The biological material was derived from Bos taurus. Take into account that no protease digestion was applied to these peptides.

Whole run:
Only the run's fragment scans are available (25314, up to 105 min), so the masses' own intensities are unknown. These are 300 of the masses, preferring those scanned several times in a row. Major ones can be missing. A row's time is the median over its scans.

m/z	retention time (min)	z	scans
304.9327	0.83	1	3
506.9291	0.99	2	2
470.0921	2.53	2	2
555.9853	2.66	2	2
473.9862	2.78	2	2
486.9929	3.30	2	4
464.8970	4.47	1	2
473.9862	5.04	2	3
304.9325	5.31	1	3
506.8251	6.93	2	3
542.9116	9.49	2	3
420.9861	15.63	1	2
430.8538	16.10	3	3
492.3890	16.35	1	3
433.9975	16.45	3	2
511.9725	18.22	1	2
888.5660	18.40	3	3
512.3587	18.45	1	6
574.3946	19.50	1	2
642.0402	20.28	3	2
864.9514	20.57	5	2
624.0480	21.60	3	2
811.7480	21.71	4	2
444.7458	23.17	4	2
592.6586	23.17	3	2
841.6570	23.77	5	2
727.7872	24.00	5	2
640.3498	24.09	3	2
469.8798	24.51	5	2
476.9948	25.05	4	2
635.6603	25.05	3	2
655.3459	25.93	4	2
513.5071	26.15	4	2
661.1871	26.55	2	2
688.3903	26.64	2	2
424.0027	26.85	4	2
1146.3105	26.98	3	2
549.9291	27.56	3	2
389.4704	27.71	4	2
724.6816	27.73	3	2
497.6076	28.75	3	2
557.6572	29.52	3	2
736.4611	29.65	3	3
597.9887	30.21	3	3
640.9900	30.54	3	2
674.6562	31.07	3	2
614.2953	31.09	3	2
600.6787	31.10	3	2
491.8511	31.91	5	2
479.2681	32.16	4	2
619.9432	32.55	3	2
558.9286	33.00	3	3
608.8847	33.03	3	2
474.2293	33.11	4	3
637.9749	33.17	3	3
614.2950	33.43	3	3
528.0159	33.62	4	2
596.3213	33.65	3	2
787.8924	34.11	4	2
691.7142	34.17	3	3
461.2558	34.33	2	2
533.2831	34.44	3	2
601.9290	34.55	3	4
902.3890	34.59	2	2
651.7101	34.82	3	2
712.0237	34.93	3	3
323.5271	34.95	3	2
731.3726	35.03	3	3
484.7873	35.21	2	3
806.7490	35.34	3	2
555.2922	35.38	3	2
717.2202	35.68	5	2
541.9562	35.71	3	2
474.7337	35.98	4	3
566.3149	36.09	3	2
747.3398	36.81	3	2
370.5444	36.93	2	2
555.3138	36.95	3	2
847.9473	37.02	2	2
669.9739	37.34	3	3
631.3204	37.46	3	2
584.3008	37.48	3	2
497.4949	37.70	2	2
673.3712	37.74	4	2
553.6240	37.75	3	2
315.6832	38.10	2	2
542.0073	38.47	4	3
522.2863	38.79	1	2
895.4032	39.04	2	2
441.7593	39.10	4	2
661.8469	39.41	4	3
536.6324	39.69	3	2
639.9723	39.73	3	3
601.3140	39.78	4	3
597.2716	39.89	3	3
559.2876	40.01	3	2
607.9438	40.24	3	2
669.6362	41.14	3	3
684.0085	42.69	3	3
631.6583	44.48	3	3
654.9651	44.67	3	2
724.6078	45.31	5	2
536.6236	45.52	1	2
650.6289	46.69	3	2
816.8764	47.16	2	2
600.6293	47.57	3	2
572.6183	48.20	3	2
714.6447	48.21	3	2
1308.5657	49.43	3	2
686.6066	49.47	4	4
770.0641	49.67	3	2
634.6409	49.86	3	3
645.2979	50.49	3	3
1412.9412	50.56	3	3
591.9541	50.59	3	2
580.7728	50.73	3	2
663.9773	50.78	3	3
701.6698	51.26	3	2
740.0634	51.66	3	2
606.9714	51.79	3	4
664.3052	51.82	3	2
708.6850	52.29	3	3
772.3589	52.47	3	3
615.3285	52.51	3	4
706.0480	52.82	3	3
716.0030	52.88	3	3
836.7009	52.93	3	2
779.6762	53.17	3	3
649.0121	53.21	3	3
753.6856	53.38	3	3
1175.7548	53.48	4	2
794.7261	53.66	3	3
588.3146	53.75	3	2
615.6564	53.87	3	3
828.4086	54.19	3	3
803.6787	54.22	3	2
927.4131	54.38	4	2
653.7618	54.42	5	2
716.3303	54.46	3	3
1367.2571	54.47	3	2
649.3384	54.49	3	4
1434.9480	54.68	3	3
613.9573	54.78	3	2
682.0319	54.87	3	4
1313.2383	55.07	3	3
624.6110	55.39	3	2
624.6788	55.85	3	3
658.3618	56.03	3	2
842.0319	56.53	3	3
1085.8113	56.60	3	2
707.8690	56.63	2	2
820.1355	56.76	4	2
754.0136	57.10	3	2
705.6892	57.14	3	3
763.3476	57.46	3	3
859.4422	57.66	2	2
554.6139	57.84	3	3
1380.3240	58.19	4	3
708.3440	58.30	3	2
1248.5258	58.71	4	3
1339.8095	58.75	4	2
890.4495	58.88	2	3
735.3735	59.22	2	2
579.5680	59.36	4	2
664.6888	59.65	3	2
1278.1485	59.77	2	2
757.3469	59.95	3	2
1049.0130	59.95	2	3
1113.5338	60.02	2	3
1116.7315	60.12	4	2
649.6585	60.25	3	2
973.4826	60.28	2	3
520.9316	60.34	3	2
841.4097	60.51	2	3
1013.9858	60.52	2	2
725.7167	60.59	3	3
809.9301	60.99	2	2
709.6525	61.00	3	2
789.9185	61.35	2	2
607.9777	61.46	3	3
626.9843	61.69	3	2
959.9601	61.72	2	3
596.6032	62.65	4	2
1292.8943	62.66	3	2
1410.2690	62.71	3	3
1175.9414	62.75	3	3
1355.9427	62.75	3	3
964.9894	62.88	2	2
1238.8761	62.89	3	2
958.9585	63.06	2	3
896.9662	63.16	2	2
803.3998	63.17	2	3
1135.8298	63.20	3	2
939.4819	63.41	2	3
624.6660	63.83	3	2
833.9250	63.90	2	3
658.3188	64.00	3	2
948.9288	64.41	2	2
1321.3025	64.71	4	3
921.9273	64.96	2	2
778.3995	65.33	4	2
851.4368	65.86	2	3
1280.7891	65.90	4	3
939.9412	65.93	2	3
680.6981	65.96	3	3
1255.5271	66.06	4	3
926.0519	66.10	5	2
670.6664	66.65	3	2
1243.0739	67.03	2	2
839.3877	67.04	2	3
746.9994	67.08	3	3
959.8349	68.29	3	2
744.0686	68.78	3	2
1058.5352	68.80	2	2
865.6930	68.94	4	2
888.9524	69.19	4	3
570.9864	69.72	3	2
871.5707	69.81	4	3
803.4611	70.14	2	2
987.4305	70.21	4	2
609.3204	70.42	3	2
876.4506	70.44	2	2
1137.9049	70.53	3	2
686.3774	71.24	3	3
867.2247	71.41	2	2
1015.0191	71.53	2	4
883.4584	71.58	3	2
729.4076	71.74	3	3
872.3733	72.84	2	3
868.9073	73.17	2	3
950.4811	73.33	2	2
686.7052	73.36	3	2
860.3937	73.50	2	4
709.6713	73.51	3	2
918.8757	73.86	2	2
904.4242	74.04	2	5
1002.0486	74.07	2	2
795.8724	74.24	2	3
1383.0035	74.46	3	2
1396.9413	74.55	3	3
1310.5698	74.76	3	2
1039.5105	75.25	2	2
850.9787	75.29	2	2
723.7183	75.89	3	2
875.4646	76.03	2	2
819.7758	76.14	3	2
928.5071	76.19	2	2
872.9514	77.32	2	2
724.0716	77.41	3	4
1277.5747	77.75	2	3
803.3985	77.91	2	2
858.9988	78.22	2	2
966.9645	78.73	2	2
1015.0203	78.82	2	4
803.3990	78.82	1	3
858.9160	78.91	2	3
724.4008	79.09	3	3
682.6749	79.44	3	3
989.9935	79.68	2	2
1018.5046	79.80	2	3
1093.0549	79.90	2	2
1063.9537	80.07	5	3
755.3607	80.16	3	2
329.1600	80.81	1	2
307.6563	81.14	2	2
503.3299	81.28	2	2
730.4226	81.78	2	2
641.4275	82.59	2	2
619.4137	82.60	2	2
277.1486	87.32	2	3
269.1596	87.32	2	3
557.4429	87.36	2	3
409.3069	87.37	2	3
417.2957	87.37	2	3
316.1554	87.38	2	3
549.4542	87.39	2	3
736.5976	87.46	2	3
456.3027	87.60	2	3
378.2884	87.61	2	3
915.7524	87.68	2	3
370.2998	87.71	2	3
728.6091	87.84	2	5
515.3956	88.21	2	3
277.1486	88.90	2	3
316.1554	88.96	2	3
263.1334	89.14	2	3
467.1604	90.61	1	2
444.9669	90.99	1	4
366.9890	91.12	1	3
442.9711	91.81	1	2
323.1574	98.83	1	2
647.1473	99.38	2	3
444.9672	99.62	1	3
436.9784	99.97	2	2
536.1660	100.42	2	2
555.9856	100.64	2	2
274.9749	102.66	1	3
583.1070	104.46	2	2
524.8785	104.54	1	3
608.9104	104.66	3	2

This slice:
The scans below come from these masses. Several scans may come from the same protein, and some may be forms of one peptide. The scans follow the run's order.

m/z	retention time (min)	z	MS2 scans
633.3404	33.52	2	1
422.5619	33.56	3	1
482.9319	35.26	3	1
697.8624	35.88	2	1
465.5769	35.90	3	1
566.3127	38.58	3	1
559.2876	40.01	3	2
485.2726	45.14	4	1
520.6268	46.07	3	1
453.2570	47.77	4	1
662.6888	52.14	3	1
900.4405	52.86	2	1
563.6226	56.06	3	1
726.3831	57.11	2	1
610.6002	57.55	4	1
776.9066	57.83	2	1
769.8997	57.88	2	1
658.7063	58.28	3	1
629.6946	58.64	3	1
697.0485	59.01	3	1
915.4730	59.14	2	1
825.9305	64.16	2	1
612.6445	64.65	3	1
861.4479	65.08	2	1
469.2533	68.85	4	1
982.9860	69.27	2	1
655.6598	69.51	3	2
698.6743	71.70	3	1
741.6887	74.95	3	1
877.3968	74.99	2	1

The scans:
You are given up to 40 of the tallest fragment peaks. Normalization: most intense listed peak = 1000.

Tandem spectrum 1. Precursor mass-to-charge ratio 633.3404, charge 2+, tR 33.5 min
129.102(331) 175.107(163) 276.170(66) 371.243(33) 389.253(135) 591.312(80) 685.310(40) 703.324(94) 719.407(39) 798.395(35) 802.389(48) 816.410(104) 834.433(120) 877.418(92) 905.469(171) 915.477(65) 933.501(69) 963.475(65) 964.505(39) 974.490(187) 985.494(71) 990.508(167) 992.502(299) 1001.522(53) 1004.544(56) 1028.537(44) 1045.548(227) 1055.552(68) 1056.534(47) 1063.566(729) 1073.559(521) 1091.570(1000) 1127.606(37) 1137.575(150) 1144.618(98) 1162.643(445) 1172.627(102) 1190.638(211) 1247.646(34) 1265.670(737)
Ions assigned: 175.107 -> y2 +VG, 877.418 -> y9, 990.508 -> y10 +I, 1137.575 -> y11 +F, 276.170 -> b2 +KF, 389.253 -> b3 +I, 591.312 -> b5 +SD, 719.407 -> b6 +K, 834.433 -> b7 +D, 905.469 -> b8 +A, 992.502 -> b9 +S, 1091.570 -> b10 +V, 1190.638 -> b11 +V, 371.243 -> b3-H2O, 974.490 -> b9-H2O, 1073.559 -> b10-H2O, 1172.627 -> b11-H2O, 964.505 -> a9, 1162.643 -> a11, 1265.670 -> p
Top candidate: KFISDKDASVVG, almost certain
From: Protein disulfide-isomerase A3 (PDIA3, P38657)

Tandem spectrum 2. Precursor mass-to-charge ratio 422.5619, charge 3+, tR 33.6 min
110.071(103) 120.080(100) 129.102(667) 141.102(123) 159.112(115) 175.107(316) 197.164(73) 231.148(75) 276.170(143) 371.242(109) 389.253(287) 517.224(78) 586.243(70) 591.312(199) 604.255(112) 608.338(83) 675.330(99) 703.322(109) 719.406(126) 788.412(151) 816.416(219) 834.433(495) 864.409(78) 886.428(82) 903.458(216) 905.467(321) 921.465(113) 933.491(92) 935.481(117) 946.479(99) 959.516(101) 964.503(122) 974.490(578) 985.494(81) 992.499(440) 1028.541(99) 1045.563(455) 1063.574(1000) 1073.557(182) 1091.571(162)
Same neutral mass as scan 1, in a different charge state and at about the same time. Recurring here: scan 1's b3, b5, b6, b7, b8, b9, b10 and y2.
Ions assigned: 175.107 -> y2 +VG, 276.170 -> b2 +KF, 389.253 -> b3 +I, 591.312 -> b5 +SD, 719.406 -> b6 +K, 834.433 -> b7 +D, 905.467 -> b8 +A, 992.499 -> b9 +S, 1091.571 -> b10 +V, 371.242 -> b3-H2O, 816.416 -> b7-H2O, 974.490 -> b9-H2O, 1073.557 -> b10-H2O, 964.503 -> a9, 1063.574 -> a10, 120.080 -> immonium F
Top candidate: KFISDKDASVVG, almost certain
From: Protein disulfide-isomerase A3 (PDIA3, P38657)

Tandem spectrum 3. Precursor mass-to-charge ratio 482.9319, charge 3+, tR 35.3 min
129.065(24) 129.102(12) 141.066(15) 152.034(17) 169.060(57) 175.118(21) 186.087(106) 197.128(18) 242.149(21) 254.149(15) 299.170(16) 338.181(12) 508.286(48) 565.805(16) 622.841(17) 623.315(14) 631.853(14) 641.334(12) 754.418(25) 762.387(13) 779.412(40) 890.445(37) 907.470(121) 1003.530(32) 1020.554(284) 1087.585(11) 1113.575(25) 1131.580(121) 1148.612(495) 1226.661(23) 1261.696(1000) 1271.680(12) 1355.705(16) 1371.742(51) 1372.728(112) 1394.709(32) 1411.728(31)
Ions assigned: 175.118 -> y1 +R, 338.181 -> y2 +Y, 508.286 -> y4 +GI, 623.315 -> y5 +D, 779.412 -> y6 +R, 907.470 -> y7 +Q, 1020.554 -> y8 +I, 1148.612 -> y9 +Q, 1261.696 -> y10 +L, 186.087 -> b2 +GQ, 299.170 -> b3 +L, 762.387 -> y6-NH3, 890.445 -> y7-NH3, 1003.530 -> y8-NH3, 1131.580 -> y9-NH3, 565.805 -> y9-H2O²⁺, 622.841 -> y10-NH3²⁺, 1371.742 -> y11-H2O, 1372.728 -> y11-NH3, 169.060 -> b2-NH3, 242.149 -> int. QL
Top candidate: GQLQIQRDGIYR, almost certain
From: Tumor necrosis factor ligand 8A (TNLG8A, A0ABZ3NNQ9)

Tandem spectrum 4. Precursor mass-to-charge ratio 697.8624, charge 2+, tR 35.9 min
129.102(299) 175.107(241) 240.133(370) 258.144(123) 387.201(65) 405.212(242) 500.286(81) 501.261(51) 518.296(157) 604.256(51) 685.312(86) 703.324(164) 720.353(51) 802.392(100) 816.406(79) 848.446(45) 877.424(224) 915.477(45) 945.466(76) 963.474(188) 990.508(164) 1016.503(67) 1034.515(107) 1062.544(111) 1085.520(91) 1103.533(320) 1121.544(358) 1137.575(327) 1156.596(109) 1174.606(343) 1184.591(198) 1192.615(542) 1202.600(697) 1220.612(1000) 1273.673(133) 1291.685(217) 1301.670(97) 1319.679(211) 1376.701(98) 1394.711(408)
Relative to scan 1, the neutral mass is about 129.04 Da heavier. Recurring here: scan 1's y2, y9, y10 and y11. Shifted by that mass: that scan's b2 to 405.212 (b3 here), b3 to 518.296 (b4 here), b5 to 720.353 (b6 here), b6 to 848.446 (b7 here), b7 to 963.474 (b8 here).
Ions assigned: 175.107 -> y2 +VG, 877.424 -> y9, 990.508 -> y10 +I, 1137.575 -> y11 +F, 258.144 -> b2 +EK, 405.212 -> b3 +F, 518.296 -> b4 +I, 720.353 -> b6 +SD, 848.446 -> b7 +K, 963.474 -> b8 +D, 1034.515 -> b9 +A, 1121.544 -> b10 +S, 1220.612 -> b11 +V, 1319.679 -> b12 +V, 240.133 -> b2-H2O, 387.201 -> b3-H2O, 500.286 -> b4-H2O, 703.324 -> b6-NH3, 945.466 -> b8-H2O, 1016.503 -> b9-H2O, 1103.533 -> b10-H2O, 1202.600 -> b11-H2O, 1301.670 -> b12-H2O, 1192.615 -> a11, 1291.685 -> a12, 1394.711 -> p
Top candidate: EKFISDKDASVVG, almost certain
From: Protein disulfide-isomerase A3 (PDIA3, P38657)

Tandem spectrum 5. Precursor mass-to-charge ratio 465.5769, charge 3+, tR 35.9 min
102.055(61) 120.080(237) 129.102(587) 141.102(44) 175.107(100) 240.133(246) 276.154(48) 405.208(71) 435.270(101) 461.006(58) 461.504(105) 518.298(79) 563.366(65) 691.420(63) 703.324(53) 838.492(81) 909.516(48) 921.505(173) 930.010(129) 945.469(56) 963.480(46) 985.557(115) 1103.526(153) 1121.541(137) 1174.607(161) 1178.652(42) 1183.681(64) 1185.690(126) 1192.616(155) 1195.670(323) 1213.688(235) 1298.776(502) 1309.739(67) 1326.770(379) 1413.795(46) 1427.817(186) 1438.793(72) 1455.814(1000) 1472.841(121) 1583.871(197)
Same neutral mass as scan 4, in a different charge state and at about the same time. Recurring here: scan 4's b3, b4, b8, b10 and y2.
Ions assigned: 175.107 -> y2 +VG, 405.208 -> b3 +EKF, 518.298 -> b4 +I, 963.480 -> b8, 1121.541 -> b10 +AS, 240.133 -> b2-H2O, 703.324 -> b6-NH3, 945.469 -> b8-H2O, 1103.526 -> b10-H2O, 102.055 -> a1, 120.080 -> immonium F
Top candidate: EKFISDKDASVVG, highly likely
From: Protein disulfide-isomerase A3 (PDIA3, P38657)

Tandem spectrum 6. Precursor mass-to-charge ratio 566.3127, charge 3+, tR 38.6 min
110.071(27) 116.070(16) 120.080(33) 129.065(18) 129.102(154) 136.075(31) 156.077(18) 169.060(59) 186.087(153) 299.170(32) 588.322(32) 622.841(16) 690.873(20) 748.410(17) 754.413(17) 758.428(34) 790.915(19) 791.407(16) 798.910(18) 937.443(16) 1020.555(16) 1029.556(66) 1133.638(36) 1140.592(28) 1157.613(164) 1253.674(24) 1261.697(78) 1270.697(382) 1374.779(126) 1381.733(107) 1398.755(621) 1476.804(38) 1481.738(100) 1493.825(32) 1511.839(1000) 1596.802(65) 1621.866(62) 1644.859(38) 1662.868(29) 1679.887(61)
Against scan 3, the neutral mass is about 250.14 Da heavier. Shared peaks include scan 3's b2 and b3. Shifted by that mass: scan 3's y2 to 588.322 (y4 here), y4 to 758.428 (y6 here), y6 to 1029.556 (y8 here), y7 to 1157.613 (y9 here), y8 to 1270.697 (y10 here).
Ions assigned: 156.077 -> y1 +H, 588.322 -> y4 +YRL, 758.428 -> y6 +GI, 1029.556 -> y8 +RD, 1157.613 -> y9 +Q, 1270.697 -> y10 +I, 1398.755 -> y11 +Q, 1511.839 -> y12 +L, 186.087 -> b2 +GQ, 299.170 -> b3 +L, 1140.592 -> y9-NH3, 1253.674 -> y10-NH3, 1381.733 -> y11-NH3, 690.873 -> y11-H2O²⁺, 1493.825 -> y12-H2O, 169.060 -> b2-NH3, 110.071 -> immonium H, 136.075 -> immonium Y
Top candidate: GQLQIQRDGIYRLH, almost certain
From: Tumor necrosis factor ligand 8A (TNLG8A, A0ABZ3NNQ9)

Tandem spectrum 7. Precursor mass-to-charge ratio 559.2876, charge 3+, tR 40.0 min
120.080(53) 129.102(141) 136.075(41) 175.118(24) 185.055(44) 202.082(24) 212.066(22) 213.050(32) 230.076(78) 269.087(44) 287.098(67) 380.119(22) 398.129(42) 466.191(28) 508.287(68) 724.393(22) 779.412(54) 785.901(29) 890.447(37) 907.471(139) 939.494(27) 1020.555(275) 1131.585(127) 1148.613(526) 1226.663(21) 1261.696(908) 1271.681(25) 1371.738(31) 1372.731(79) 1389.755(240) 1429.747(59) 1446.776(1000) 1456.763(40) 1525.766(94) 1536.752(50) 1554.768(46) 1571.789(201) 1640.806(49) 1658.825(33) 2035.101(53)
Compared with scan 3, this peptide measures about 229.07 Da heavier. The peaks in common include that scan's y1, y4, y6, y7, y8, y9 and y10.
Ions assigned: 175.118 -> y1 +R, 508.287 -> y4 +GIY, 779.412 -> y6 +RD, 907.471 -> y7 +Q, 1020.555 -> y8 +I, 1148.613 -> y9 +Q, 1261.696 -> y10 +L, 1389.755 -> y11 +Q, 1446.776 -> y12 +G, 230.076 -> b2 +DN, 287.098 -> b3 +G, 890.447 -> y7-NH3, 1131.585 -> y9-NH3, 1371.738 -> y11-H2O, 1372.731 -> y11-NH3, 1429.747 -> y12-NH3, 212.066 -> b2-H2O, 213.050 -> b2-NH3, 269.087 -> b3-H2O, 398.129 -> b4-NH3, 202.082 -> a2, 136.075 -> immonium Y
Top candidate: DNGQLQIQRDGIYR, almost certain
From: Tumor necrosis factor ligand 8A (TNLG8A, A0ABZ3NNQ9)

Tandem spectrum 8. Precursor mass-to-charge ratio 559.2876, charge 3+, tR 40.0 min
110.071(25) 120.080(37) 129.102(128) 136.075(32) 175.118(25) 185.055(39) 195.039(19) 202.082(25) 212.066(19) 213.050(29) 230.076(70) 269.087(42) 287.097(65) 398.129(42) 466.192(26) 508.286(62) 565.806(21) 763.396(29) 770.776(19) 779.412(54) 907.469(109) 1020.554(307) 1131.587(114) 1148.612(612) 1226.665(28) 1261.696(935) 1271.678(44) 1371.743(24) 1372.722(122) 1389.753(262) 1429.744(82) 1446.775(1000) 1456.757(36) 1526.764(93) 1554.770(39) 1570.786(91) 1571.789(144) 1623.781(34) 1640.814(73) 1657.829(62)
The same precursor as scan 7 and at about the same time. Recurring here: that scan's y4, y6, y7, y8, y9, y10, y11 and y12.
Ions assigned: 175.118 -> y1 +R, 508.286 -> y4 +GIY, 779.412 -> y6 +RD, 907.469 -> y7 +Q, 1020.554 -> y8 +I, 1148.612 -> y9 +Q, 1261.696 -> y10 +L, 1389.753 -> y11 +Q, 1446.775 -> y12 +G, 230.076 -> b2 +DN, 287.097 -> b3 +G, 1131.587 -> y9-NH3, 565.806 -> y9-H2O²⁺, 1371.743 -> y11-H2O, 1372.722 -> y11-NH3, 1429.744 -> y12-NH3, 212.066 -> b2-H2O, 213.050 -> b2-NH3, 269.087 -> b3-H2O, 398.129 -> b4-NH3, 202.082 -> a2, 136.075 -> immonium Y
Top candidate: DNGQLQIQRDGIYR, almost certain
From: Tumor necrosis factor ligand 8A (TNLG8A, A0ABZ3NNQ9)

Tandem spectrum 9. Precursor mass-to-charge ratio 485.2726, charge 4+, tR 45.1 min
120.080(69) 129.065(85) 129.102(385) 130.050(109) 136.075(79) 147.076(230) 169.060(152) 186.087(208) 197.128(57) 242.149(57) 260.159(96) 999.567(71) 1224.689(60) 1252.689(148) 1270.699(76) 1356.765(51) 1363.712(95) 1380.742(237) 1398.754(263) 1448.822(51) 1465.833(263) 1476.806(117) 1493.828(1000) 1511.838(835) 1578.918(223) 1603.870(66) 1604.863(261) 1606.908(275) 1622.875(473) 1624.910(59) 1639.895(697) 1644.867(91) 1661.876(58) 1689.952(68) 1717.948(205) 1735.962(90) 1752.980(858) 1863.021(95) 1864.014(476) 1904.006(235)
Against scan 6, this peptide measures about 241.15 Da heavier. Recurring here: scan 6's b2. Shifted by that mass: that scan's y6 to 999.567 (y8 here), y8 to 1270.699 (y10 here), y9 to 1398.754 (y11 here), y10 to 1511.838 (y12 here), y11 to 1639.895 (y13 here).
Ions assigned: 147.076 -> y1 +Q, 260.159 -> y2 +I, 999.567 -> y8, 1270.699 -> y10 +RD, 1398.754 -> y11 +Q, 1511.838 -> y12 +I, 1639.895 -> y13 +Q, 1752.980 -> y14 +L, 186.087 -> b2 +GQ, 129.065 -> y1-H2O, 130.050 -> y1-NH3, 242.149 -> y2-H2O, 1252.689 -> y10-H2O, 1380.742 -> y11-H2O, 1493.828 -> y12-H2O, 1622.875 -> y13-NH3, 1735.962 -> y14-NH3, 1863.021 -> y15-H2O, 1864.014 -> y15-NH3, 169.060 -> b2-NH3, 1661.876 -> b14-NH3, 136.075 -> immonium Y
Top candidate: GQLQIQRDGIYRLHIQ, almost certain
From: Tumor necrosis factor ligand 8A (TNLG8A, A0ABZ3NNQ9)

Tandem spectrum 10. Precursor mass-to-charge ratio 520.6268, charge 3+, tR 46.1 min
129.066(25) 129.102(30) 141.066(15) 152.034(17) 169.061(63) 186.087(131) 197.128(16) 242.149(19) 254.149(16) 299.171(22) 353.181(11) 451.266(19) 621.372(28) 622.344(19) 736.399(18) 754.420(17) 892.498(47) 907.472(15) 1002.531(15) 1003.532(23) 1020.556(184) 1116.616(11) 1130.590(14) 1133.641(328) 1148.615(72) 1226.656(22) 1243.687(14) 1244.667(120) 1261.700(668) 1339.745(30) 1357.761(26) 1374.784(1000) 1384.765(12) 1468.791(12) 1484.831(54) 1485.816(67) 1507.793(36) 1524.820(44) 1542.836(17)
Against scan 3, this peptide measures about 113.08 Da heavier. Recurring here: scan 3's b2 and b3. Shifted by that mass: scan 3's y2 to 451.266 (y3 here), y4 to 621.372 (y5 here), y5 to 736.399 (y6 here), y6 to 892.498 (y7 here), y7 to 1020.556 (y8 here).
Ions assigned: 451.266 -> y3 +YRL, 621.372 -> y5 +GI, 736.399 -> y6 +D, 892.498 -> y7 +R, 1020.556 -> y8 +Q, 1133.641 -> y9 +I, 1261.700 -> y10 +Q, 1374.784 -> y11 +L, 186.087 -> b2 +GQ, 299.171 -> b3 +L, 1003.532 -> y8-NH3, 1116.616 -> y9-NH3, 1243.687 -> y10-H2O, 1244.667 -> y10-NH3, 622.344 -> y10-H2O²⁺, 1357.761 -> y11-NH3, 1484.831 -> y12-H2O, 1485.816 -> y12-NH3, 169.061 -> b2-NH3, 242.149 -> int. QL
Top candidate: GQLQIQRDGIYRL, almost certain
From: Tumor necrosis factor ligand 8A (TNLG8A, A0ABZ3NNQ9)

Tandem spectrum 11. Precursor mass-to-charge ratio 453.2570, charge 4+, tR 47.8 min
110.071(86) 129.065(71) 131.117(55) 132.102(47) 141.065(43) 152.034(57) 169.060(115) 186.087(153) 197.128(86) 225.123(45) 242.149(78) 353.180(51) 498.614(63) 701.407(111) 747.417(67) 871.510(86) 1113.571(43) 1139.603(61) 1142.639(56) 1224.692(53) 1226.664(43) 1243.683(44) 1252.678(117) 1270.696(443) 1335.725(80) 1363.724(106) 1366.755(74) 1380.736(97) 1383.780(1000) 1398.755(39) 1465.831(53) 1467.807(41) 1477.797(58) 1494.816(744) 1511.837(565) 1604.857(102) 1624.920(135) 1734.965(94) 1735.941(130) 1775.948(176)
Relative to scan 6, this peptide measures about 113.08 Da heavier. Recurring here: scan 6's b2. Shifted by that mass: scan 6's y4 to 701.407 (y5 here), y6 to 871.510 (y7 here), y8 to 1142.639 (y9 here), y9 to 1270.696 (y10 here), y10 to 1383.780 (y11 here).
Ions assigned: 132.102 -> y1 +I, 701.407 -> y5, 871.510 -> y7 +GI, 1142.639 -> y9 +RD, 1270.696 -> y10 +Q, 1383.780 -> y11 +I, 1511.837 -> y12 +Q, 1624.920 -> y13 +L, 186.087 -> b2 +GQ, 1252.678 -> y10-H2O, 1366.755 -> y11-NH3, 1494.816 -> y12-NH3, 747.417 -> y12-H2O²⁺, 1734.965 -> y14-H2O, 1735.941 -> y14-NH3, 169.060 -> b2-NH3, 242.149 -> int. QL, 110.071 -> immonium H
Top candidate: GQLQIQRDGIYRLHI, almost certain
From: Tumor necrosis factor ligand 8A (TNLG8A, A0ABZ3NNQ9)

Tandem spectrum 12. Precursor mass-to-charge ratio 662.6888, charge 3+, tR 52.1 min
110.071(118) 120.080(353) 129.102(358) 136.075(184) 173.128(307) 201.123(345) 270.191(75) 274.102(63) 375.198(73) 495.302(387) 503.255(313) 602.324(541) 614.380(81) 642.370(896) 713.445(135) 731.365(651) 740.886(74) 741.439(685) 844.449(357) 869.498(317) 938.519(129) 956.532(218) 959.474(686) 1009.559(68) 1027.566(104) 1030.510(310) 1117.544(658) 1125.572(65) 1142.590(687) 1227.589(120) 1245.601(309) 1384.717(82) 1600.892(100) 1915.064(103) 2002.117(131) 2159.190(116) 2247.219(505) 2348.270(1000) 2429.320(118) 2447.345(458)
Ions assigned: 375.198 -> y3 +ERA, 503.255 -> y4 +Q, 602.324 -> y5 +V, 731.365 -> y6 +E, 844.449 -> y7 +L, 959.474 -> y8 +D, 1030.510 -> y9 +A, 1117.544 -> y10 +S, 1245.601 -> y11 +Q, 270.191 -> b2 +RL, 495.302 -> b4 +PQ, 642.370 -> b5 +F, 741.439 -> b6 +V, 869.498 -> b7 +Q, 956.532 -> b8 +S, 1027.566 -> b9 +A, 1142.590 -> b10 +D, 1384.717 -> b12 +LE, 1227.589 -> y11-H2O, 938.519 -> b8-H2O, 1009.559 -> b9-H2O, 1125.572 -> b10-NH3, 713.445 -> a6, 274.102 -> int. SAD, 120.080 -> immonium F
Top candidate: RLPQFVQSADLEVQERA, highly likely
From: AP-3 complex subunit delta-1 (AP3D1, Q865S1)

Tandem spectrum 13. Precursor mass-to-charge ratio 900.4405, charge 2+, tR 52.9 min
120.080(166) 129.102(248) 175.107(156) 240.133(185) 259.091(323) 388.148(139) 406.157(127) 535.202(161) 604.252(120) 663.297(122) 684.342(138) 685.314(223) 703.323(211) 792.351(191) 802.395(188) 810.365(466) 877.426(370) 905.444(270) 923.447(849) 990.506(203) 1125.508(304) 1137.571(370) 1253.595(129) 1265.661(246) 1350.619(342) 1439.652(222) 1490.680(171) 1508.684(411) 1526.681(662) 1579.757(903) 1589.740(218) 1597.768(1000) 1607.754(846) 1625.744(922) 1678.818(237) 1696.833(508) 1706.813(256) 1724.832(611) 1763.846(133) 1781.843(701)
Relative to scan 4, this peptide measures about 405.16 Da heavier. The peaks in common include scan 4's y2, y9, y10 and y11. Moved by the same mass: that scan's b2 to 663.297 (b5 here), b3 to 810.365 (b6 here), b4 to 923.447 (b7 here), b6 to 1125.508 (b9 here), b7 to 1253.595 (b10 here).
Ions assigned: 175.107 -> y2 +VG, 877.426 -> y9, 990.506 -> y10 +I, 1137.571 -> y11 +F, 1265.661 -> y12 +K, 259.091 -> b2 +EE, 406.157 -> b3 +F, 535.202 -> b4 +E, 663.297 -> b5 +K, 810.365 -> b6 +F, 923.447 -> b7 +I, 1125.508 -> b9 +SD, 1253.595 -> b10 +K, 1439.652 -> b12 +DA, 1526.681 -> b13 +S, 1625.744 -> b14 +V, 1724.832 -> b15 +V, 388.148 -> b3-H2O, 792.351 -> b6-H2O, 905.444 -> b7-H2O, 1350.619 -> b11-H2O, 1508.684 -> b13-H2O, 1607.754 -> b14-H2O, 1706.813 -> b15-H2O, 1597.768 -> a14, 1696.833 -> a15, 120.080 -> immonium F
Top candidate: EEFEKFISDKDASVVG, almost certain
From: Protein disulfide-isomerase A3 (PDIA3, P38657)

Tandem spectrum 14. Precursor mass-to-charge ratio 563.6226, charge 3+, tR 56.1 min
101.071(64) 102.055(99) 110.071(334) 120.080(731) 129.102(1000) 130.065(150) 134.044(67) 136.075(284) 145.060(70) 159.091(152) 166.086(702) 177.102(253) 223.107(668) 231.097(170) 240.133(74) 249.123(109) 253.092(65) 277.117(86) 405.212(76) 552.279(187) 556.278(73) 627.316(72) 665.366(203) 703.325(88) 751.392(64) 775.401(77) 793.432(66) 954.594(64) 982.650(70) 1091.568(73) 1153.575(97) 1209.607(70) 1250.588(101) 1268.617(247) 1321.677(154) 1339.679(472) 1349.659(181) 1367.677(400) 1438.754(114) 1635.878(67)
Ions assigned: 166.086 -> y1 +F, 223.107 -> y2 +G, 277.117 -> b2 +FE, 405.212 -> b3 +K, 552.279 -> b4 +F, 665.366 -> b5 +I, 1268.617 -> b11, 1367.677 -> b12 +V, 1349.659 -> b12-H2O, 249.123 -> a2, 1339.679 -> a12, 102.055 -> immonium E, 120.080 -> immonium F
Top candidate: FEKFISDKDASVVGF, almost certain
From: Protein disulfide-isomerase A3 (PDIA3, P38657)

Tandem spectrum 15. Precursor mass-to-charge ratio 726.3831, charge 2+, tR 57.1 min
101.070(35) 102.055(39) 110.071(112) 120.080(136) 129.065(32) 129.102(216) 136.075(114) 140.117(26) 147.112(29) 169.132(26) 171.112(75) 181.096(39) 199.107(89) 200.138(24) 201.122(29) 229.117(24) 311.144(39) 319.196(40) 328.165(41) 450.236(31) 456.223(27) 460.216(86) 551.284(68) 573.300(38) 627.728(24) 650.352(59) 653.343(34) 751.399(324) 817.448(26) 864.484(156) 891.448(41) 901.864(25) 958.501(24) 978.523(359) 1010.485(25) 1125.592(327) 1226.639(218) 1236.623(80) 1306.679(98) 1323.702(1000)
Ions assigned: 147.112 -> y1 +K, 319.196 -> y3 +TA, 450.236 -> y4 +M, 551.284 -> y5 +T, 650.352 -> y6 +V, 751.399 -> y7 +T, 864.484 -> y8 +I, 978.523 -> y9 +N, 1125.592 -> y10 +F, 1226.639 -> y11 +T, 1323.702 -> y12 +P, 129.065 -> b2 +GA, 129.102 -> y1-H2O, 200.138 -> y2-H2O, 201.122 -> y2-NH3, 653.343 -> y12-H2O²⁺, 456.223 -> b5-H2O, 101.070 -> a2, 171.112 -> int. PT-CO, 181.096 -> int. PT-H2O, 199.107 -> int. PT, 460.216 -> int. PTFN, 573.300 -> int. PTFNI, 120.080 -> immonium F
Top candidate: GAPTFNITVTMTAK, almost certain
From: Profilin-1 (PFN1, P02584)

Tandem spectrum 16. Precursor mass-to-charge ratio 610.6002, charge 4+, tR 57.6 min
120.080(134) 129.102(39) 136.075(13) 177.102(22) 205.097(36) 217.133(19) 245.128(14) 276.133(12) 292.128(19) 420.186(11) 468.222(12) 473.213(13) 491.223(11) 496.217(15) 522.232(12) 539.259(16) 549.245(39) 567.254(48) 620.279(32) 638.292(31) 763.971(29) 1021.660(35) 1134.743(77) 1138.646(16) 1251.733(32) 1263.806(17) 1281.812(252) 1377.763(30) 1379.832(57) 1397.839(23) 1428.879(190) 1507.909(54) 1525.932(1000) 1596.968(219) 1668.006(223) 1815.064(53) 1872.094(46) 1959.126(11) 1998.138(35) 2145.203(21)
Ions assigned: -
Top candidate: no confident match

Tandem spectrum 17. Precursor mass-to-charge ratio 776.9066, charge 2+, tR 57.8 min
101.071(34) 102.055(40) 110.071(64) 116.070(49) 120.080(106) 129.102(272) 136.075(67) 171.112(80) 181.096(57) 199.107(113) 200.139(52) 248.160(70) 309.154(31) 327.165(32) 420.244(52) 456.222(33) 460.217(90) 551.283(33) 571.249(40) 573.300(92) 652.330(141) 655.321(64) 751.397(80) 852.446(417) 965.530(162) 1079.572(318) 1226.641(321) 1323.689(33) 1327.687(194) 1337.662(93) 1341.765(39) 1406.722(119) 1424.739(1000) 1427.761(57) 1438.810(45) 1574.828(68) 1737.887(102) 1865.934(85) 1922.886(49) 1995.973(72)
Compared with scan 15, this peptide measures about 101.05 Da heavier. Shifted by that mass: scan 15's y1 to 248.160 (y2 here), y3 to 420.244 (y4 here), y4 to 551.283 (y5 here), y5 to 652.330 (y6 here), y6 to 751.397 (y7 here).
Ions assigned: 248.160 -> y2 +KT, 420.244 -> y4 +TA, 551.283 -> y5 +M, 652.330 -> y6 +T, 751.397 -> y7 +V, 852.446 -> y8 +T, 965.530 -> y9 +I, 1079.572 -> y10 +N, 1226.641 -> y11 +F, 1327.687 -> y12 +T, 1424.739 -> y13 +P, 327.165 -> b4, 102.055 -> y1-H2O, 1406.722 -> y13-H2O, 309.154 -> b4-H2O, 456.222 -> b5-H2O, 571.249 -> b6-NH3, 101.071 -> a2, 171.112 -> int. PT-CO, 181.096 -> int. PT-H2O, 199.107 -> int. PT, 200.139 -> int. AK, 460.217 -> int. PTFN, 573.300 -> int. PTFNI, 120.080 -> immonium F
Top candidate: GAPTFNITVTMTAKT, almost certain
From: Profilin-1 (PFN1, P02584)

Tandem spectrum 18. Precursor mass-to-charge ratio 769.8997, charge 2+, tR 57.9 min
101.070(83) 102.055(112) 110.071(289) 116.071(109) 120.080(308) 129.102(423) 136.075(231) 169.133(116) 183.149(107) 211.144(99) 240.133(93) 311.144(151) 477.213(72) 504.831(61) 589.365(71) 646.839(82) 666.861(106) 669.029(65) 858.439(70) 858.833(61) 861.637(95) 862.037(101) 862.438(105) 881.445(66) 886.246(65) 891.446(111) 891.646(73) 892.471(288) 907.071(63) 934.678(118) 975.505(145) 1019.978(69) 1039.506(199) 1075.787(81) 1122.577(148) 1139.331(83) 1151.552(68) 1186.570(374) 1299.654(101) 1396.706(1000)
Ions assigned: 589.365 -> y5, 892.471 -> y8 +STD, 1039.506 -> y9 +M[Oxidation], 1186.570 -> y10 +F, 1299.654 -> y11 +L, 1396.706 -> y12 +P, 240.133 -> b3 +AAP, 975.505 -> y9-CH4SO, 1122.577 -> y10-CH4SO, 183.149 -> int. PL-CO, 211.144 -> int. PL, 120.080 -> immonium F
Top candidate: AAPLFM[Oxidation]STDLRTIS, highly likely
From: Alpha-N-acetylgalactosaminidase (NAGA, Q58DH9)

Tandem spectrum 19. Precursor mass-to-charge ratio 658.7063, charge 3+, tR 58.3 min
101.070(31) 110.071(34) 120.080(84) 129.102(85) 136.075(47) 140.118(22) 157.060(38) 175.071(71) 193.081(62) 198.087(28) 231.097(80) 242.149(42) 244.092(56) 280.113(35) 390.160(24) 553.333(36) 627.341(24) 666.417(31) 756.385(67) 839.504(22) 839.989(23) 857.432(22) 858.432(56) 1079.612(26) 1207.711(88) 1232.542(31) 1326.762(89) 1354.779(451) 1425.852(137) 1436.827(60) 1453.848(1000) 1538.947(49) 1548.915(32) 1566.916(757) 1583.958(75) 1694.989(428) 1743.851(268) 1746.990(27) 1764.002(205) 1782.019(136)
Ions assigned: 193.081 -> y2 +SS, 280.113 -> y3 +S, 553.333 -> b5, 666.417 -> b6 +I, 1207.711 -> b11, 1354.779 -> b12 +F, 1453.848 -> b13 +V, 1694.989 -> b15 +LQ, 1782.019 -> b16 +S, 175.071 -> y2-H2O, 390.160 -> y4-H2O, 1436.827 -> b13-NH3, 1548.915 -> b14-H2O, 1764.002 -> b16-H2O, 1425.852 -> a13, 242.149 -> int. LQ, 101.070 -> immonium Q, 120.080 -> immonium F
Top candidate: KPVEVIALSRNFVLQSSS, highly likely
From: Immunoglobulin superfamily member 3 (IGSF3, F1MJ00)
Probable co-eluting peptide: RVEELEMTEDIRLEPD, charge 3, m/z 658.65; its peaks: 231.097 -> y2, 627.341 -> b5, 756.385 -> b6, 857.432 -> y7, 1232.542 -> b10, 1743.851 -> b14

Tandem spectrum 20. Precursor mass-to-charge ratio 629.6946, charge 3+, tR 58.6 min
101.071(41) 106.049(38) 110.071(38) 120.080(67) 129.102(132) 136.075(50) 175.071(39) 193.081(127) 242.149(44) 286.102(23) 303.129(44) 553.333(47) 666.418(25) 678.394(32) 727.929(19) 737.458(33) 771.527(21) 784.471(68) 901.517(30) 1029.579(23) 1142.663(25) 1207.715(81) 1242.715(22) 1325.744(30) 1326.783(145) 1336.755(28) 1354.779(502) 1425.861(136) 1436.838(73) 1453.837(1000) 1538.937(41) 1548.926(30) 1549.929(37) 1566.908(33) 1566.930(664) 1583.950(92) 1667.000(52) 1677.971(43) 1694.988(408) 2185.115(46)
Relative to scan 19, this peptide measures about 87.04 Da lighter. Recurring here: that scan's b5, b6, b11, b12, b13, b15 and y2.
Ions assigned: 106.049 -> y1 +S, 193.081 -> y2 +S, 553.333 -> b5, 666.418 -> b6 +I, 737.458 -> b7 +A, 1207.715 -> b11, 1354.779 -> b12 +F, 1453.837 -> b13 +V, 1566.930 -> b14 +L, 1694.988 -> b15 +Q, 175.071 -> y2-H2O, 303.129 -> y3-H2O, 1548.926 -> b14-H2O, 1677.971 -> b15-NH3, 1326.783 -> a12, 1425.861 -> a13, 1538.937 -> a14, 1667.000 -> a15, 242.149 -> int. LQ, 101.071 -> immonium Q, 120.080 -> immonium F, 1549.929 -> b14-H2O isotope
Top candidate: KPVEVIALSRNFVLQSS, almost certain
From: Immunoglobulin superfamily member 3 (IGSF3, F1MJ00)

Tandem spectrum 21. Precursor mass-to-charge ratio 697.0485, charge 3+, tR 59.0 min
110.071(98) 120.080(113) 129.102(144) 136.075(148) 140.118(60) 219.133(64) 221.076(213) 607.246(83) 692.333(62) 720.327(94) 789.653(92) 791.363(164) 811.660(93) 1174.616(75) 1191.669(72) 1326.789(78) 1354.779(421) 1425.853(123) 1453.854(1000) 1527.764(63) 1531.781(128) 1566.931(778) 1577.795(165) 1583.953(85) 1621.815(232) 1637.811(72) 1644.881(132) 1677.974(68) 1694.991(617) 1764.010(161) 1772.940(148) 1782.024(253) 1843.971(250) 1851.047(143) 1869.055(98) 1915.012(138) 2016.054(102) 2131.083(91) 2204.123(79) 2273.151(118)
Against scan 19, this peptide measures about 115.03 Da heavier. Shared peaks include scan 19's b12, b13, b15 and b16.
Ions assigned: 221.076 -> y2 +SD, 1354.779 -> b12, 1453.854 -> b13 +V, 1566.931 -> b14 +L, 1694.991 -> b15 +Q, 1782.024 -> b16 +S, 1869.055 -> b17 +S, 1677.974 -> b15-NH3, 1764.010 -> b16-H2O, 1851.047 -> b17-H2O, 1326.789 -> a12, 1425.853 -> a13, 120.080 -> immonium F
Top candidate: KPVEVIALSRNFVLQSSSD, highly likely
From: Immunoglobulin superfamily member 3 (IGSF3, F1MJ00)

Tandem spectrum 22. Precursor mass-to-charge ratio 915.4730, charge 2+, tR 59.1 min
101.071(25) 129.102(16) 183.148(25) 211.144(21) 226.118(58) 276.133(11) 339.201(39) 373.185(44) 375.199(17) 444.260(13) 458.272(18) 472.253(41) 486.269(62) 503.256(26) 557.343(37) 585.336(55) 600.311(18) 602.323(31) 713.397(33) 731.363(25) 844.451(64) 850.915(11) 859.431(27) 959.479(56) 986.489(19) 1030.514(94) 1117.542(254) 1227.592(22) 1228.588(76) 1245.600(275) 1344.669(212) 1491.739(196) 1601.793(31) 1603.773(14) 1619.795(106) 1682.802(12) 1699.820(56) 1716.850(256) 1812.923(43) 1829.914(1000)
Against scan 12, the neutral mass is about 156.11 Da lighter. Recurring here: that scan's y4, y5, y6, y7, y8, y9, y10 and y11. Moved by the same mass: scan 12's b5 to 486.269 (b4 here), b6 to 585.336 (b5 here), b7 to 713.397 (b6 here), b10 to 986.489 (b9 here).
Ions assigned: 375.199 -> y3 +ERA, 503.256 -> y4 +Q, 602.323 -> y5 +V, 731.363 -> y6 +E, 844.451 -> y7 +L, 959.479 -> y8 +D, 1030.514 -> y9 +A, 1117.542 -> y10 +S, 1245.600 -> y11 +Q, 1344.669 -> y12 +V, 1491.739 -> y13 +F, 1619.795 -> y14 +Q, 1716.850 -> y15 +P, 211.144 -> b2 +LP, 339.201 -> b3 +Q, 486.269 -> b4 +F, 585.336 -> b5 +V, 713.397 -> b6 +Q, 986.489 -> b9 +SAD, 1227.592 -> y11-H2O, 1228.588 -> y11-NH3, 1601.793 -> y14-H2O, 1699.820 -> y15-NH3, 183.148 -> a2, 458.272 -> a4, 557.343 -> a5, 226.118 -> int. PQ, 276.133 -> int. QF, 373.185 -> int. PQF, 472.253 -> int. PQFV, 600.311 -> int. PQFVQ, 101.071 -> immonium Q
Top candidate: LPQFVQSADLEVQERA, almost certain
From: AP-3 complex subunit delta-1 (AP3D1, Q865S1)

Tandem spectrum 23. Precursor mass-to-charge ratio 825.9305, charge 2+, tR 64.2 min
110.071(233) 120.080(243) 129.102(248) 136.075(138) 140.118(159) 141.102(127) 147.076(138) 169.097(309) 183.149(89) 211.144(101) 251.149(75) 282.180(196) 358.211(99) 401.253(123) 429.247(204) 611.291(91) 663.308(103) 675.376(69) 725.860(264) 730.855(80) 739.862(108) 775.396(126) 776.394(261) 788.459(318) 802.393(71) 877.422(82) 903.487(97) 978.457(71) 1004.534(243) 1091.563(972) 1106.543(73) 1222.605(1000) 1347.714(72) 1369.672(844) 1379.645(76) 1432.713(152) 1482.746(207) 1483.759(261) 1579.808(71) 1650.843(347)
Ions assigned: 147.076 -> y1 +Q, 675.376 -> y6, 788.459 -> y7 +L, 903.487 -> y8 +D, 1004.534 -> y9 +T, 1091.563 -> y10 +S, 1222.605 -> y11 +M, 1369.672 -> y12 +F, 1482.746 -> y13 +L, 1579.808 -> y14 +P, 169.097 -> b2 +AP, 282.180 -> b3 +L, 429.247 -> b4 +F, 141.102 -> a2, 401.253 -> a4, 1650.843 -> p, 183.149 -> int. PL-CO, 211.144 -> int. PL, 358.211 -> int. PLF, 120.080 -> immonium F, 1483.759 -> y13 isotope
Top candidate: APLFMSTDLRTISAQ, almost certain
From: Alpha-N-acetylgalactosaminidase (NAGA, Q58DH9)

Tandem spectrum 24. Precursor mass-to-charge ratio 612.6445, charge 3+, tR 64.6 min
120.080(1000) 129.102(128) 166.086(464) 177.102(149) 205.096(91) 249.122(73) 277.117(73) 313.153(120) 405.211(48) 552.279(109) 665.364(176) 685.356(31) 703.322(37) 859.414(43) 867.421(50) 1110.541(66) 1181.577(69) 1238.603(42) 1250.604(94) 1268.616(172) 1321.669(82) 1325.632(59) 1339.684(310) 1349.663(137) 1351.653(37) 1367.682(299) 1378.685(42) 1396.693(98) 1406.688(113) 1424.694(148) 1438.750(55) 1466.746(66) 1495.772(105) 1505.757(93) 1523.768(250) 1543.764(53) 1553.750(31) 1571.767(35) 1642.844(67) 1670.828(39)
Against scan 14, this peptide measures about 147.07 Da heavier. The peaks in common include that scan's b2, b3, b4, b5, b11, b12 and y1.
Ions assigned: 166.086 -> y1 +F, 313.153 -> y2 +F, 277.117 -> b2 +FE, 405.211 -> b3 +K, 552.279 -> b4 +F, 665.364 -> b5 +I, 867.421 -> b7 +SD, 1110.541 -> b9 +KD, 1181.577 -> b10 +A, 1268.616 -> b11 +S, 1367.682 -> b12 +V, 1466.746 -> b13 +V, 1523.768 -> b14 +G, 1670.828 -> b15 +F, 1250.604 -> b11-H2O, 1349.663 -> b12-H2O, 1505.757 -> b14-H2O, 249.122 -> a2, 1339.684 -> a12, 1438.750 -> a13, 1495.772 -> a14, 1642.844 -> a15, 177.102 -> int. GF-CO, 205.096 -> int. GF, 120.080 -> immonium F
Top candidate: FEKFISDKDASVVGFF, almost certain
From: Protein disulfide-isomerase A3 (PDIA3, P38657)

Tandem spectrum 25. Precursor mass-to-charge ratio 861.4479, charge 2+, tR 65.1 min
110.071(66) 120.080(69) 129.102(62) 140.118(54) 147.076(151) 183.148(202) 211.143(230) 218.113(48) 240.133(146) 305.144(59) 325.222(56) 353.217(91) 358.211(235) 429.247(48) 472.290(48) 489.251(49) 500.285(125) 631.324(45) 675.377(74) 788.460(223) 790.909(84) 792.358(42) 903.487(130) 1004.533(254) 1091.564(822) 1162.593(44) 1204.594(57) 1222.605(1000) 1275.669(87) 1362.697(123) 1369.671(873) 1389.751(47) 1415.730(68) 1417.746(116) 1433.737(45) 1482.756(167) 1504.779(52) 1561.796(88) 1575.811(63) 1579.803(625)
Relative to scan 23, the neutral mass is about 71.03 Da heavier. Recurring here: scan 23's y7, y8, y9, y10, y11, y12, y13 and y14. Moved by the same mass: scan 23's b2 to 240.133 (b3 here), b3 to 353.217 (b4 here), b4 to 500.285 (b5 here).
Ions assigned: 147.076 -> y1 +Q, 218.113 -> y2 +A, 305.144 -> y3 +S, 675.377 -> y6 +RTI, 788.460 -> y7 +L, 903.487 -> y8 +D, 1004.533 -> y9 +T, 1091.564 -> y10 +S, 1222.605 -> y11 +M, 1369.671 -> y12 +F, 1482.756 -> y13 +L, 1579.803 -> y14 +P, 240.133 -> b3 +AAP, 353.217 -> b4 +L, 500.285 -> b5 +F, 631.324 -> b6 +M, 1417.746 -> b13, 1504.779 -> b14 +S, 1575.811 -> b15 +A, 1204.594 -> y11-H2O, 1561.796 -> y14-H2O, 325.222 -> a4, 472.290 -> a5, 1389.751 -> a13, 183.148 -> int. PL-CO, 211.143 -> int. PL, 358.211 -> int. PLF, 429.247 -> int. APLF, 489.251 -> int. PLFM, 120.080 -> immonium F
Top candidate: AAPLFMSTDLRTISAQ, almost certain
From: Alpha-N-acetylgalactosaminidase (NAGA, Q58DH9)

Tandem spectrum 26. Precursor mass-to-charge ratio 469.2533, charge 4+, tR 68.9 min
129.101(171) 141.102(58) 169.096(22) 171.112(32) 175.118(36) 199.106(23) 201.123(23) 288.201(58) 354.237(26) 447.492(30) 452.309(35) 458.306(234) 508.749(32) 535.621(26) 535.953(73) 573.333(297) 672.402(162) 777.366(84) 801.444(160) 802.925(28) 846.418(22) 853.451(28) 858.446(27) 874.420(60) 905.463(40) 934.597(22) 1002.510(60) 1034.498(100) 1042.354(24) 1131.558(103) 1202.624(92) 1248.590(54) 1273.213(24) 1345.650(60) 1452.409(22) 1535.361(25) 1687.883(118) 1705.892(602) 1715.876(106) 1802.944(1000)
Ions assigned: 175.118 -> y1 +R, 288.201 -> y2 +L, 458.306 -> y4 +GL, 573.333 -> y5 +D, 672.402 -> y6 +V, 801.444 -> y7 +E, 802.925 -> y13²⁺, 535.621 -> y13³⁺, 1705.892 -> y14 +T, 853.451 -> y14²⁺, 1802.944 -> y15 +P, 169.096 -> b2 +AP, 874.420 -> b7, 1687.883 -> y14-H2O, 141.102 -> a2, 846.418 -> a7, 171.112 -> int. GL, 199.106 -> int. PT
Top candidate: APTWRDFAKEVDGLLR, almost certain
From: DnaJ homolog subfamily C member 10 (DNAJC10, F1N151)

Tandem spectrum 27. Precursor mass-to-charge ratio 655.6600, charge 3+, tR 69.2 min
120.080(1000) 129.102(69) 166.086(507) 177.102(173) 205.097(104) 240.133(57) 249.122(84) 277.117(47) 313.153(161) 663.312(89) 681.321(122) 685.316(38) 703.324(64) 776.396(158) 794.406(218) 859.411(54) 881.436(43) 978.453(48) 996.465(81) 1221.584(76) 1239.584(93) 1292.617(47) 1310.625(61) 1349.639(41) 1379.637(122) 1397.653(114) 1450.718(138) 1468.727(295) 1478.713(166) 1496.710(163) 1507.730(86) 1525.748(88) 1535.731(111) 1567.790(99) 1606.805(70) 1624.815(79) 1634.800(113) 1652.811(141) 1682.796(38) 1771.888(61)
Relative to scan 24, this peptide measures about 129.05 Da heavier. Recurring here: that scan's y1 and y2. Moved by the same mass: scan 24's b4 to 681.321 (b5 here), b5 to 794.406 (b6 here), b7 to 996.465 (b8 here), b9 to 1239.584 (b10 here), b10 to 1310.625 (b11 here).
Ions assigned: 166.086 -> y1 +F, 313.153 -> y2 +F, 277.117 -> b2 +EF, 681.321 -> b5 +EKF, 794.406 -> b6 +I, 881.436 -> b7 +S, 996.465 -> b8 +D, 1239.584 -> b10 +KD, 1310.625 -> b11 +A, 1397.653 -> b12 +S, 1496.710 -> b13 +V, 1652.811 -> b15 +VG, 663.312 -> b5-H2O, 776.396 -> b6-H2O, 978.453 -> b8-H2O, 1221.584 -> b10-H2O, 1292.617 -> b11-H2O, 1379.637 -> b12-H2O, 1478.713 -> b13-H2O, 1634.800 -> b15-H2O, 249.122 -> a2, 1468.727 -> a13, 1624.815 -> a15, 177.102 -> int. GF-CO, 205.097 -> int. GF, 120.080 -> immonium F
Top candidate: EFEKFISDKDASVVGFF, almost certain
From: Protein disulfide-isomerase A3 (PDIA3, P38657)

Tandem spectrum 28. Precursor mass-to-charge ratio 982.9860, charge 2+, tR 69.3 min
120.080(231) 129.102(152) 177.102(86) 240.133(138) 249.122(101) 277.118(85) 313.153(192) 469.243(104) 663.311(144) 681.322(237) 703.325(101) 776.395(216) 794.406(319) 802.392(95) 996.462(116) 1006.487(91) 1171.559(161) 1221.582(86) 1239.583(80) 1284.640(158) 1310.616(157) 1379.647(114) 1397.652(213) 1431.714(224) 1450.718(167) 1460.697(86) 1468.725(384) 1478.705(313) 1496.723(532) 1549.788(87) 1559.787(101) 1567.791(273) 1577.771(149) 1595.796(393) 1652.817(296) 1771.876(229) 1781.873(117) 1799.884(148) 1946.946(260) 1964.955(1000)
Same neutral mass as scan 27, at another charge and at about the same time. Recurring here: scan 27's b6, b8, b10, b11, b12, b13, b15 and y2.
Ions assigned: 313.153 -> y2 +FF, 469.243 -> y4 +VG, 1171.559 -> y11, 1284.640 -> y12 +I, 1431.714 -> y13 +F, 277.118 -> b2 +EF, 681.322 -> b5 +EKF, 794.406 -> b6 +I, 996.462 -> b8 +SD, 1239.583 -> b10 +KD, 1310.616 -> b11 +A, 1397.652 -> b12 +S, 1496.723 -> b13 +V, 1595.796 -> b14 +V, 1652.817 -> b15 +G, 1799.884 -> b16 +F, 663.311 -> b5-H2O, 776.395 -> b6-H2O, 1221.582 -> b10-H2O, 1379.647 -> b12-H2O, 1478.705 -> b13-H2O, 1577.771 -> b14-H2O, 1781.873 -> b16-H2O, 249.122 -> a2, 1468.725 -> a13, 1567.791 -> a14, 1771.876 -> a16, 1964.955 -> p, 120.080 -> immonium F
Top candidate: EFEKFISDKDASVVGFF, almost certain
From: Protein disulfide-isomerase A3 (PDIA3, P38657)

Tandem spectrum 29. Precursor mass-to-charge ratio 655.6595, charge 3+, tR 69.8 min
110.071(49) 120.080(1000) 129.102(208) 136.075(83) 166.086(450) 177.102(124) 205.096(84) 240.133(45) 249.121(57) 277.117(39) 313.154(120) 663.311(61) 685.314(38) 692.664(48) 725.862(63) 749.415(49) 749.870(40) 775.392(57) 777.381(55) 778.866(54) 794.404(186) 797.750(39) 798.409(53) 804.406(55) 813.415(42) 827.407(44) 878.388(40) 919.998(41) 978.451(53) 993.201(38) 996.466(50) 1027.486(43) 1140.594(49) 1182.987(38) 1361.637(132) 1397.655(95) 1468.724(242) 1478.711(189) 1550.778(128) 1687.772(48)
Same neutral mass as scan 28, at another charge and at about the same time. Recurring here: that scan's b2, b6, b8, b12 and y2.
Ions assigned: 166.086 -> y1 +F, 313.154 -> y2 +F, 277.117 -> b2 +EF, 794.404 -> b6, 996.466 -> b8 +SD, 1397.655 -> b12, 663.311 -> b5-H2O, 777.381 -> b6-NH3, 978.451 -> b8-H2O, 1478.711 -> b13-H2O, 249.121 -> a2, 177.102 -> int. GF-CO, 205.096 -> int. GF, 120.080 -> immonium F
Top candidate: EFEKFISDKDASVVGFF, highly likely
From: Protein disulfide-isomerase A3 (PDIA3, P38657)

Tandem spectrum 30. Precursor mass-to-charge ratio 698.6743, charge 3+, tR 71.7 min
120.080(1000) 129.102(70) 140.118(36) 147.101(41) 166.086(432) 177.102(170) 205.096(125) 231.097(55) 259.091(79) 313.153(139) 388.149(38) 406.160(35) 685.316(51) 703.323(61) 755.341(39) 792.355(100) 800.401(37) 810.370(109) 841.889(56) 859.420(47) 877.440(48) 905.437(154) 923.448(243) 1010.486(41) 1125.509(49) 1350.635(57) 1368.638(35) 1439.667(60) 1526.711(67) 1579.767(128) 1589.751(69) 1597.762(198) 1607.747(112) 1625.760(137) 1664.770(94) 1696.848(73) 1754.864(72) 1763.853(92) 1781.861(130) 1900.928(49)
Against scan 27, this peptide measures about 129.04 Da heavier. Shared peaks include scan 27's y1 and y2. Moved by the same mass: scan 27's b2 to 406.160 (b3 here), b5 to 810.370 (b6 here), b6 to 923.448 (b7 here), b7 to 1010.486 (b8 here), b8 to 1125.509 (b9 here).
Ions assigned: 166.086 -> y1 +F, 313.153 -> y2 +F, 259.091 -> b2 +EE, 406.160 -> b3 +F, 810.370 -> b6 +EKF, 923.448 -> b7 +I, 1010.486 -> b8 +S, 1125.509 -> b9 +D, 1368.638 -> b11 +KD, 1439.667 -> b12 +A, 1526.711 -> b13 +S, 1625.760 -> b14 +V, 1781.861 -> b16 +VG, 388.149 -> b3-H2O, 792.355 -> b6-H2O, 905.437 -> b7-H2O, 1350.635 -> b11-H2O, 755.341 -> b13-NH3²⁺, 1607.747 -> b14-H2O, 1763.853 -> b16-H2O, 231.097 -> a2, 1597.762 -> a14, 177.102 -> int. GF-CO, 205.096 -> int. GF, 120.080 -> immonium F
Top candidate: EEFEKFISDKDASVVGFF, almost certain
From: Protein disulfide-isomerase A3 (PDIA3, P38657)

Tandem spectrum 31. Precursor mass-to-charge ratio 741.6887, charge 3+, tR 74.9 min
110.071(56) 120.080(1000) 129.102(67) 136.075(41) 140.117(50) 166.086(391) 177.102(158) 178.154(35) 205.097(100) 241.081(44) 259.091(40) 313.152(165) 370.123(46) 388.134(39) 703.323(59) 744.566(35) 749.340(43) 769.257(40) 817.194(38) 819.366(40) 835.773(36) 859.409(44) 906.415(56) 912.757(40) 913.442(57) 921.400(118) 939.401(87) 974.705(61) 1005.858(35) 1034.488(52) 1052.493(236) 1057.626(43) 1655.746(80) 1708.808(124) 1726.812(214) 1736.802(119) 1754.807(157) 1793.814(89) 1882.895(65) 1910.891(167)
Compared with scan 30, this peptide measures about 129.04 Da heavier. The peaks in common include that scan's b2, y1 and y2. Moved by the same mass: that scan's b6 to 939.401 (b7 here), b7 to 1052.493 (b8 here), b13 to 1655.746 (b14 here), b14 to 1754.807 (b15 here), b16 to 1910.891 (b17 here).
Ions assigned: 166.086 -> y1 +F, 313.152 -> y2 +F, 259.091 -> b2 +EE, 388.134 -> b3 +E, 939.401 -> b7, 1052.493 -> b8 +I, 749.340 -> b12²⁺, 1655.746 -> b14 +AS, 1754.807 -> b15 +V, 1910.891 -> b17 +VG, 241.081 -> b2-H2O, 370.123 -> b3-H2O, 921.400 -> b7-H2O, 1034.488 -> b8-H2O, 819.366 -> b14-H2O²⁺, 1736.802 -> b15-H2O, 1726.812 -> a15, 1882.895 -> a17, 177.102 -> int. GF-CO, 205.097 -> int. GF, 120.080 -> immonium F
Top candidate: EEEFEKFISDKDASVVGFF, almost certain
From: Protein disulfide-isomerase A3 (PDIA3, P38657)

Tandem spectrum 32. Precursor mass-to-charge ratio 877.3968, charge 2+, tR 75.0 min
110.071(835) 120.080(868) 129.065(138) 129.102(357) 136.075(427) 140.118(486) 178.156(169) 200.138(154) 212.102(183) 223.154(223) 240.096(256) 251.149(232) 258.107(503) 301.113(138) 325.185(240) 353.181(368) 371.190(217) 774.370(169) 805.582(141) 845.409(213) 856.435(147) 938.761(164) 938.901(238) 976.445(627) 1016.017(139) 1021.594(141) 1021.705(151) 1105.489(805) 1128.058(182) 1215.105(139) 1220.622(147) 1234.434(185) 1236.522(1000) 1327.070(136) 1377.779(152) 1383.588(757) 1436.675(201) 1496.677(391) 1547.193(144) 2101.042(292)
Ions assigned: 774.370 -> y7, 845.409 -> y8 +A, 976.445 -> y9 +M, 1105.489 -> y10 +E, 1236.522 -> y11 +M, 1383.588 -> y12 +F, 1496.677 -> y13 +L, 258.107 -> b2 +EQ, 371.190 -> b3 +L, 301.113 -> y3-H2O, 240.096 -> b2-H2O, 353.181 -> b3-H2O, 120.080 -> immonium F
Top candidate: EQLFMEMADRLAQDG, almost certain
From: Alpha-N-acetylgalactosaminidase (NAGA, Q58DH9)

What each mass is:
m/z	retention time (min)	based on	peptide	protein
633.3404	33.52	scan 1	KFISDKDASVVG	PDIA3
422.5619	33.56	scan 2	KFISDKDASVVG	PDIA3
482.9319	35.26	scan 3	GQLQIQRDGIYR	TNLG8A
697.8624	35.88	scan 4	EKFISDKDASVVG	PDIA3
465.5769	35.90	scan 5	EKFISDKDASVVG	PDIA3
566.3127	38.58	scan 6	GQLQIQRDGIYRLH	TNLG8A
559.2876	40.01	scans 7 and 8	DNGQLQIQRDGIYR	TNLG8A
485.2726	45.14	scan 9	GQLQIQRDGIYRLHIQ	TNLG8A
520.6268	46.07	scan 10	GQLQIQRDGIYRL	TNLG8A
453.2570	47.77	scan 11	GQLQIQRDGIYRLHI	TNLG8A
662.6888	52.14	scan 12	RLPQFVQSADLEVQERA	AP3D1
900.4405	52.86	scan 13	EEFEKFISDKDASVVG	PDIA3
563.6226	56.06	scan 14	FEKFISDKDASVVGF	PDIA3
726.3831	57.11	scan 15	GAPTFNITVTMTAK	PFN1
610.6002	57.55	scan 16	unknown	-
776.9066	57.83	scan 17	GAPTFNITVTMTAKT	PFN1
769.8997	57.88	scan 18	AAPLFM[Oxidation]STDLRTIS	NAGA
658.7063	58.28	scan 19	KPVEVIALSRNFVLQSSS	IGSF3
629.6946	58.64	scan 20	KPVEVIALSRNFVLQSS	IGSF3
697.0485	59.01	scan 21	KPVEVIALSRNFVLQSSSD	IGSF3
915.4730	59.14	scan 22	LPQFVQSADLEVQERA	AP3D1
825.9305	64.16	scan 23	APLFMSTDLRTISAQ	NAGA
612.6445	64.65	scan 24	FEKFISDKDASVVGFF	PDIA3
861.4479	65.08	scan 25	AAPLFMSTDLRTISAQ	NAGA
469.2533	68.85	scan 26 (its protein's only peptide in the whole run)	APTWRDFAKEVDGLLR	DNAJC10 (rests on one peptide)
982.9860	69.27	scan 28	EFEKFISDKDASVVGFF	PDIA3
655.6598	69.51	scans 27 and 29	EFEKFISDKDASVVGFF	PDIA3
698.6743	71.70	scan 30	EEFEKFISDKDASVVGFF	PDIA3
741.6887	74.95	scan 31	EEEFEKFISDKDASVVGFF	PDIA3
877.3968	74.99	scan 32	EQLFMEMADRLAQDG	NAGA

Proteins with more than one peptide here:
- Scans 1, 2, 4, 5, 13, 14, 24, 27, 28, 29, 30 and 31: 8 peptides of Protein disulfide-isomerase A3 (PDIA3, P38657). These scans cover residues 142-160 of its 505 residues.
- Scans 3, 6, 7, 8, 9, 10 and 11: 6 peptides of Tumor necrosis factor ligand 8A (TNLG8A, A0ABZ3NNQ9). These scans cover residues 155-172 of its 258 residues.
- Scans 12 and 22: 2 peptides of AP-3 complex subunit delta-1 (AP3D1, Q865S1). These scans cover residues 556-572 of its 1207 residues.
- Scans 15 and 17: 2 peptides of Profilin-1 (PFN1, P02584). These scans cover residues 95-109 of its 140 residues.
- Scans 18, 23, 25 and 32: 4 peptides of Alpha-N-acetylgalactosaminidase (NAGA, Q58DH9). These scans cover residues 52-66 and 277-292 of its 411 residues.
- Scans 19, 20 and 21: 3 peptides of Immunoglobulin superfamily member 3 (IGSF3, F1MJ00). These scans cover residues 191-209 of its 1214 residues.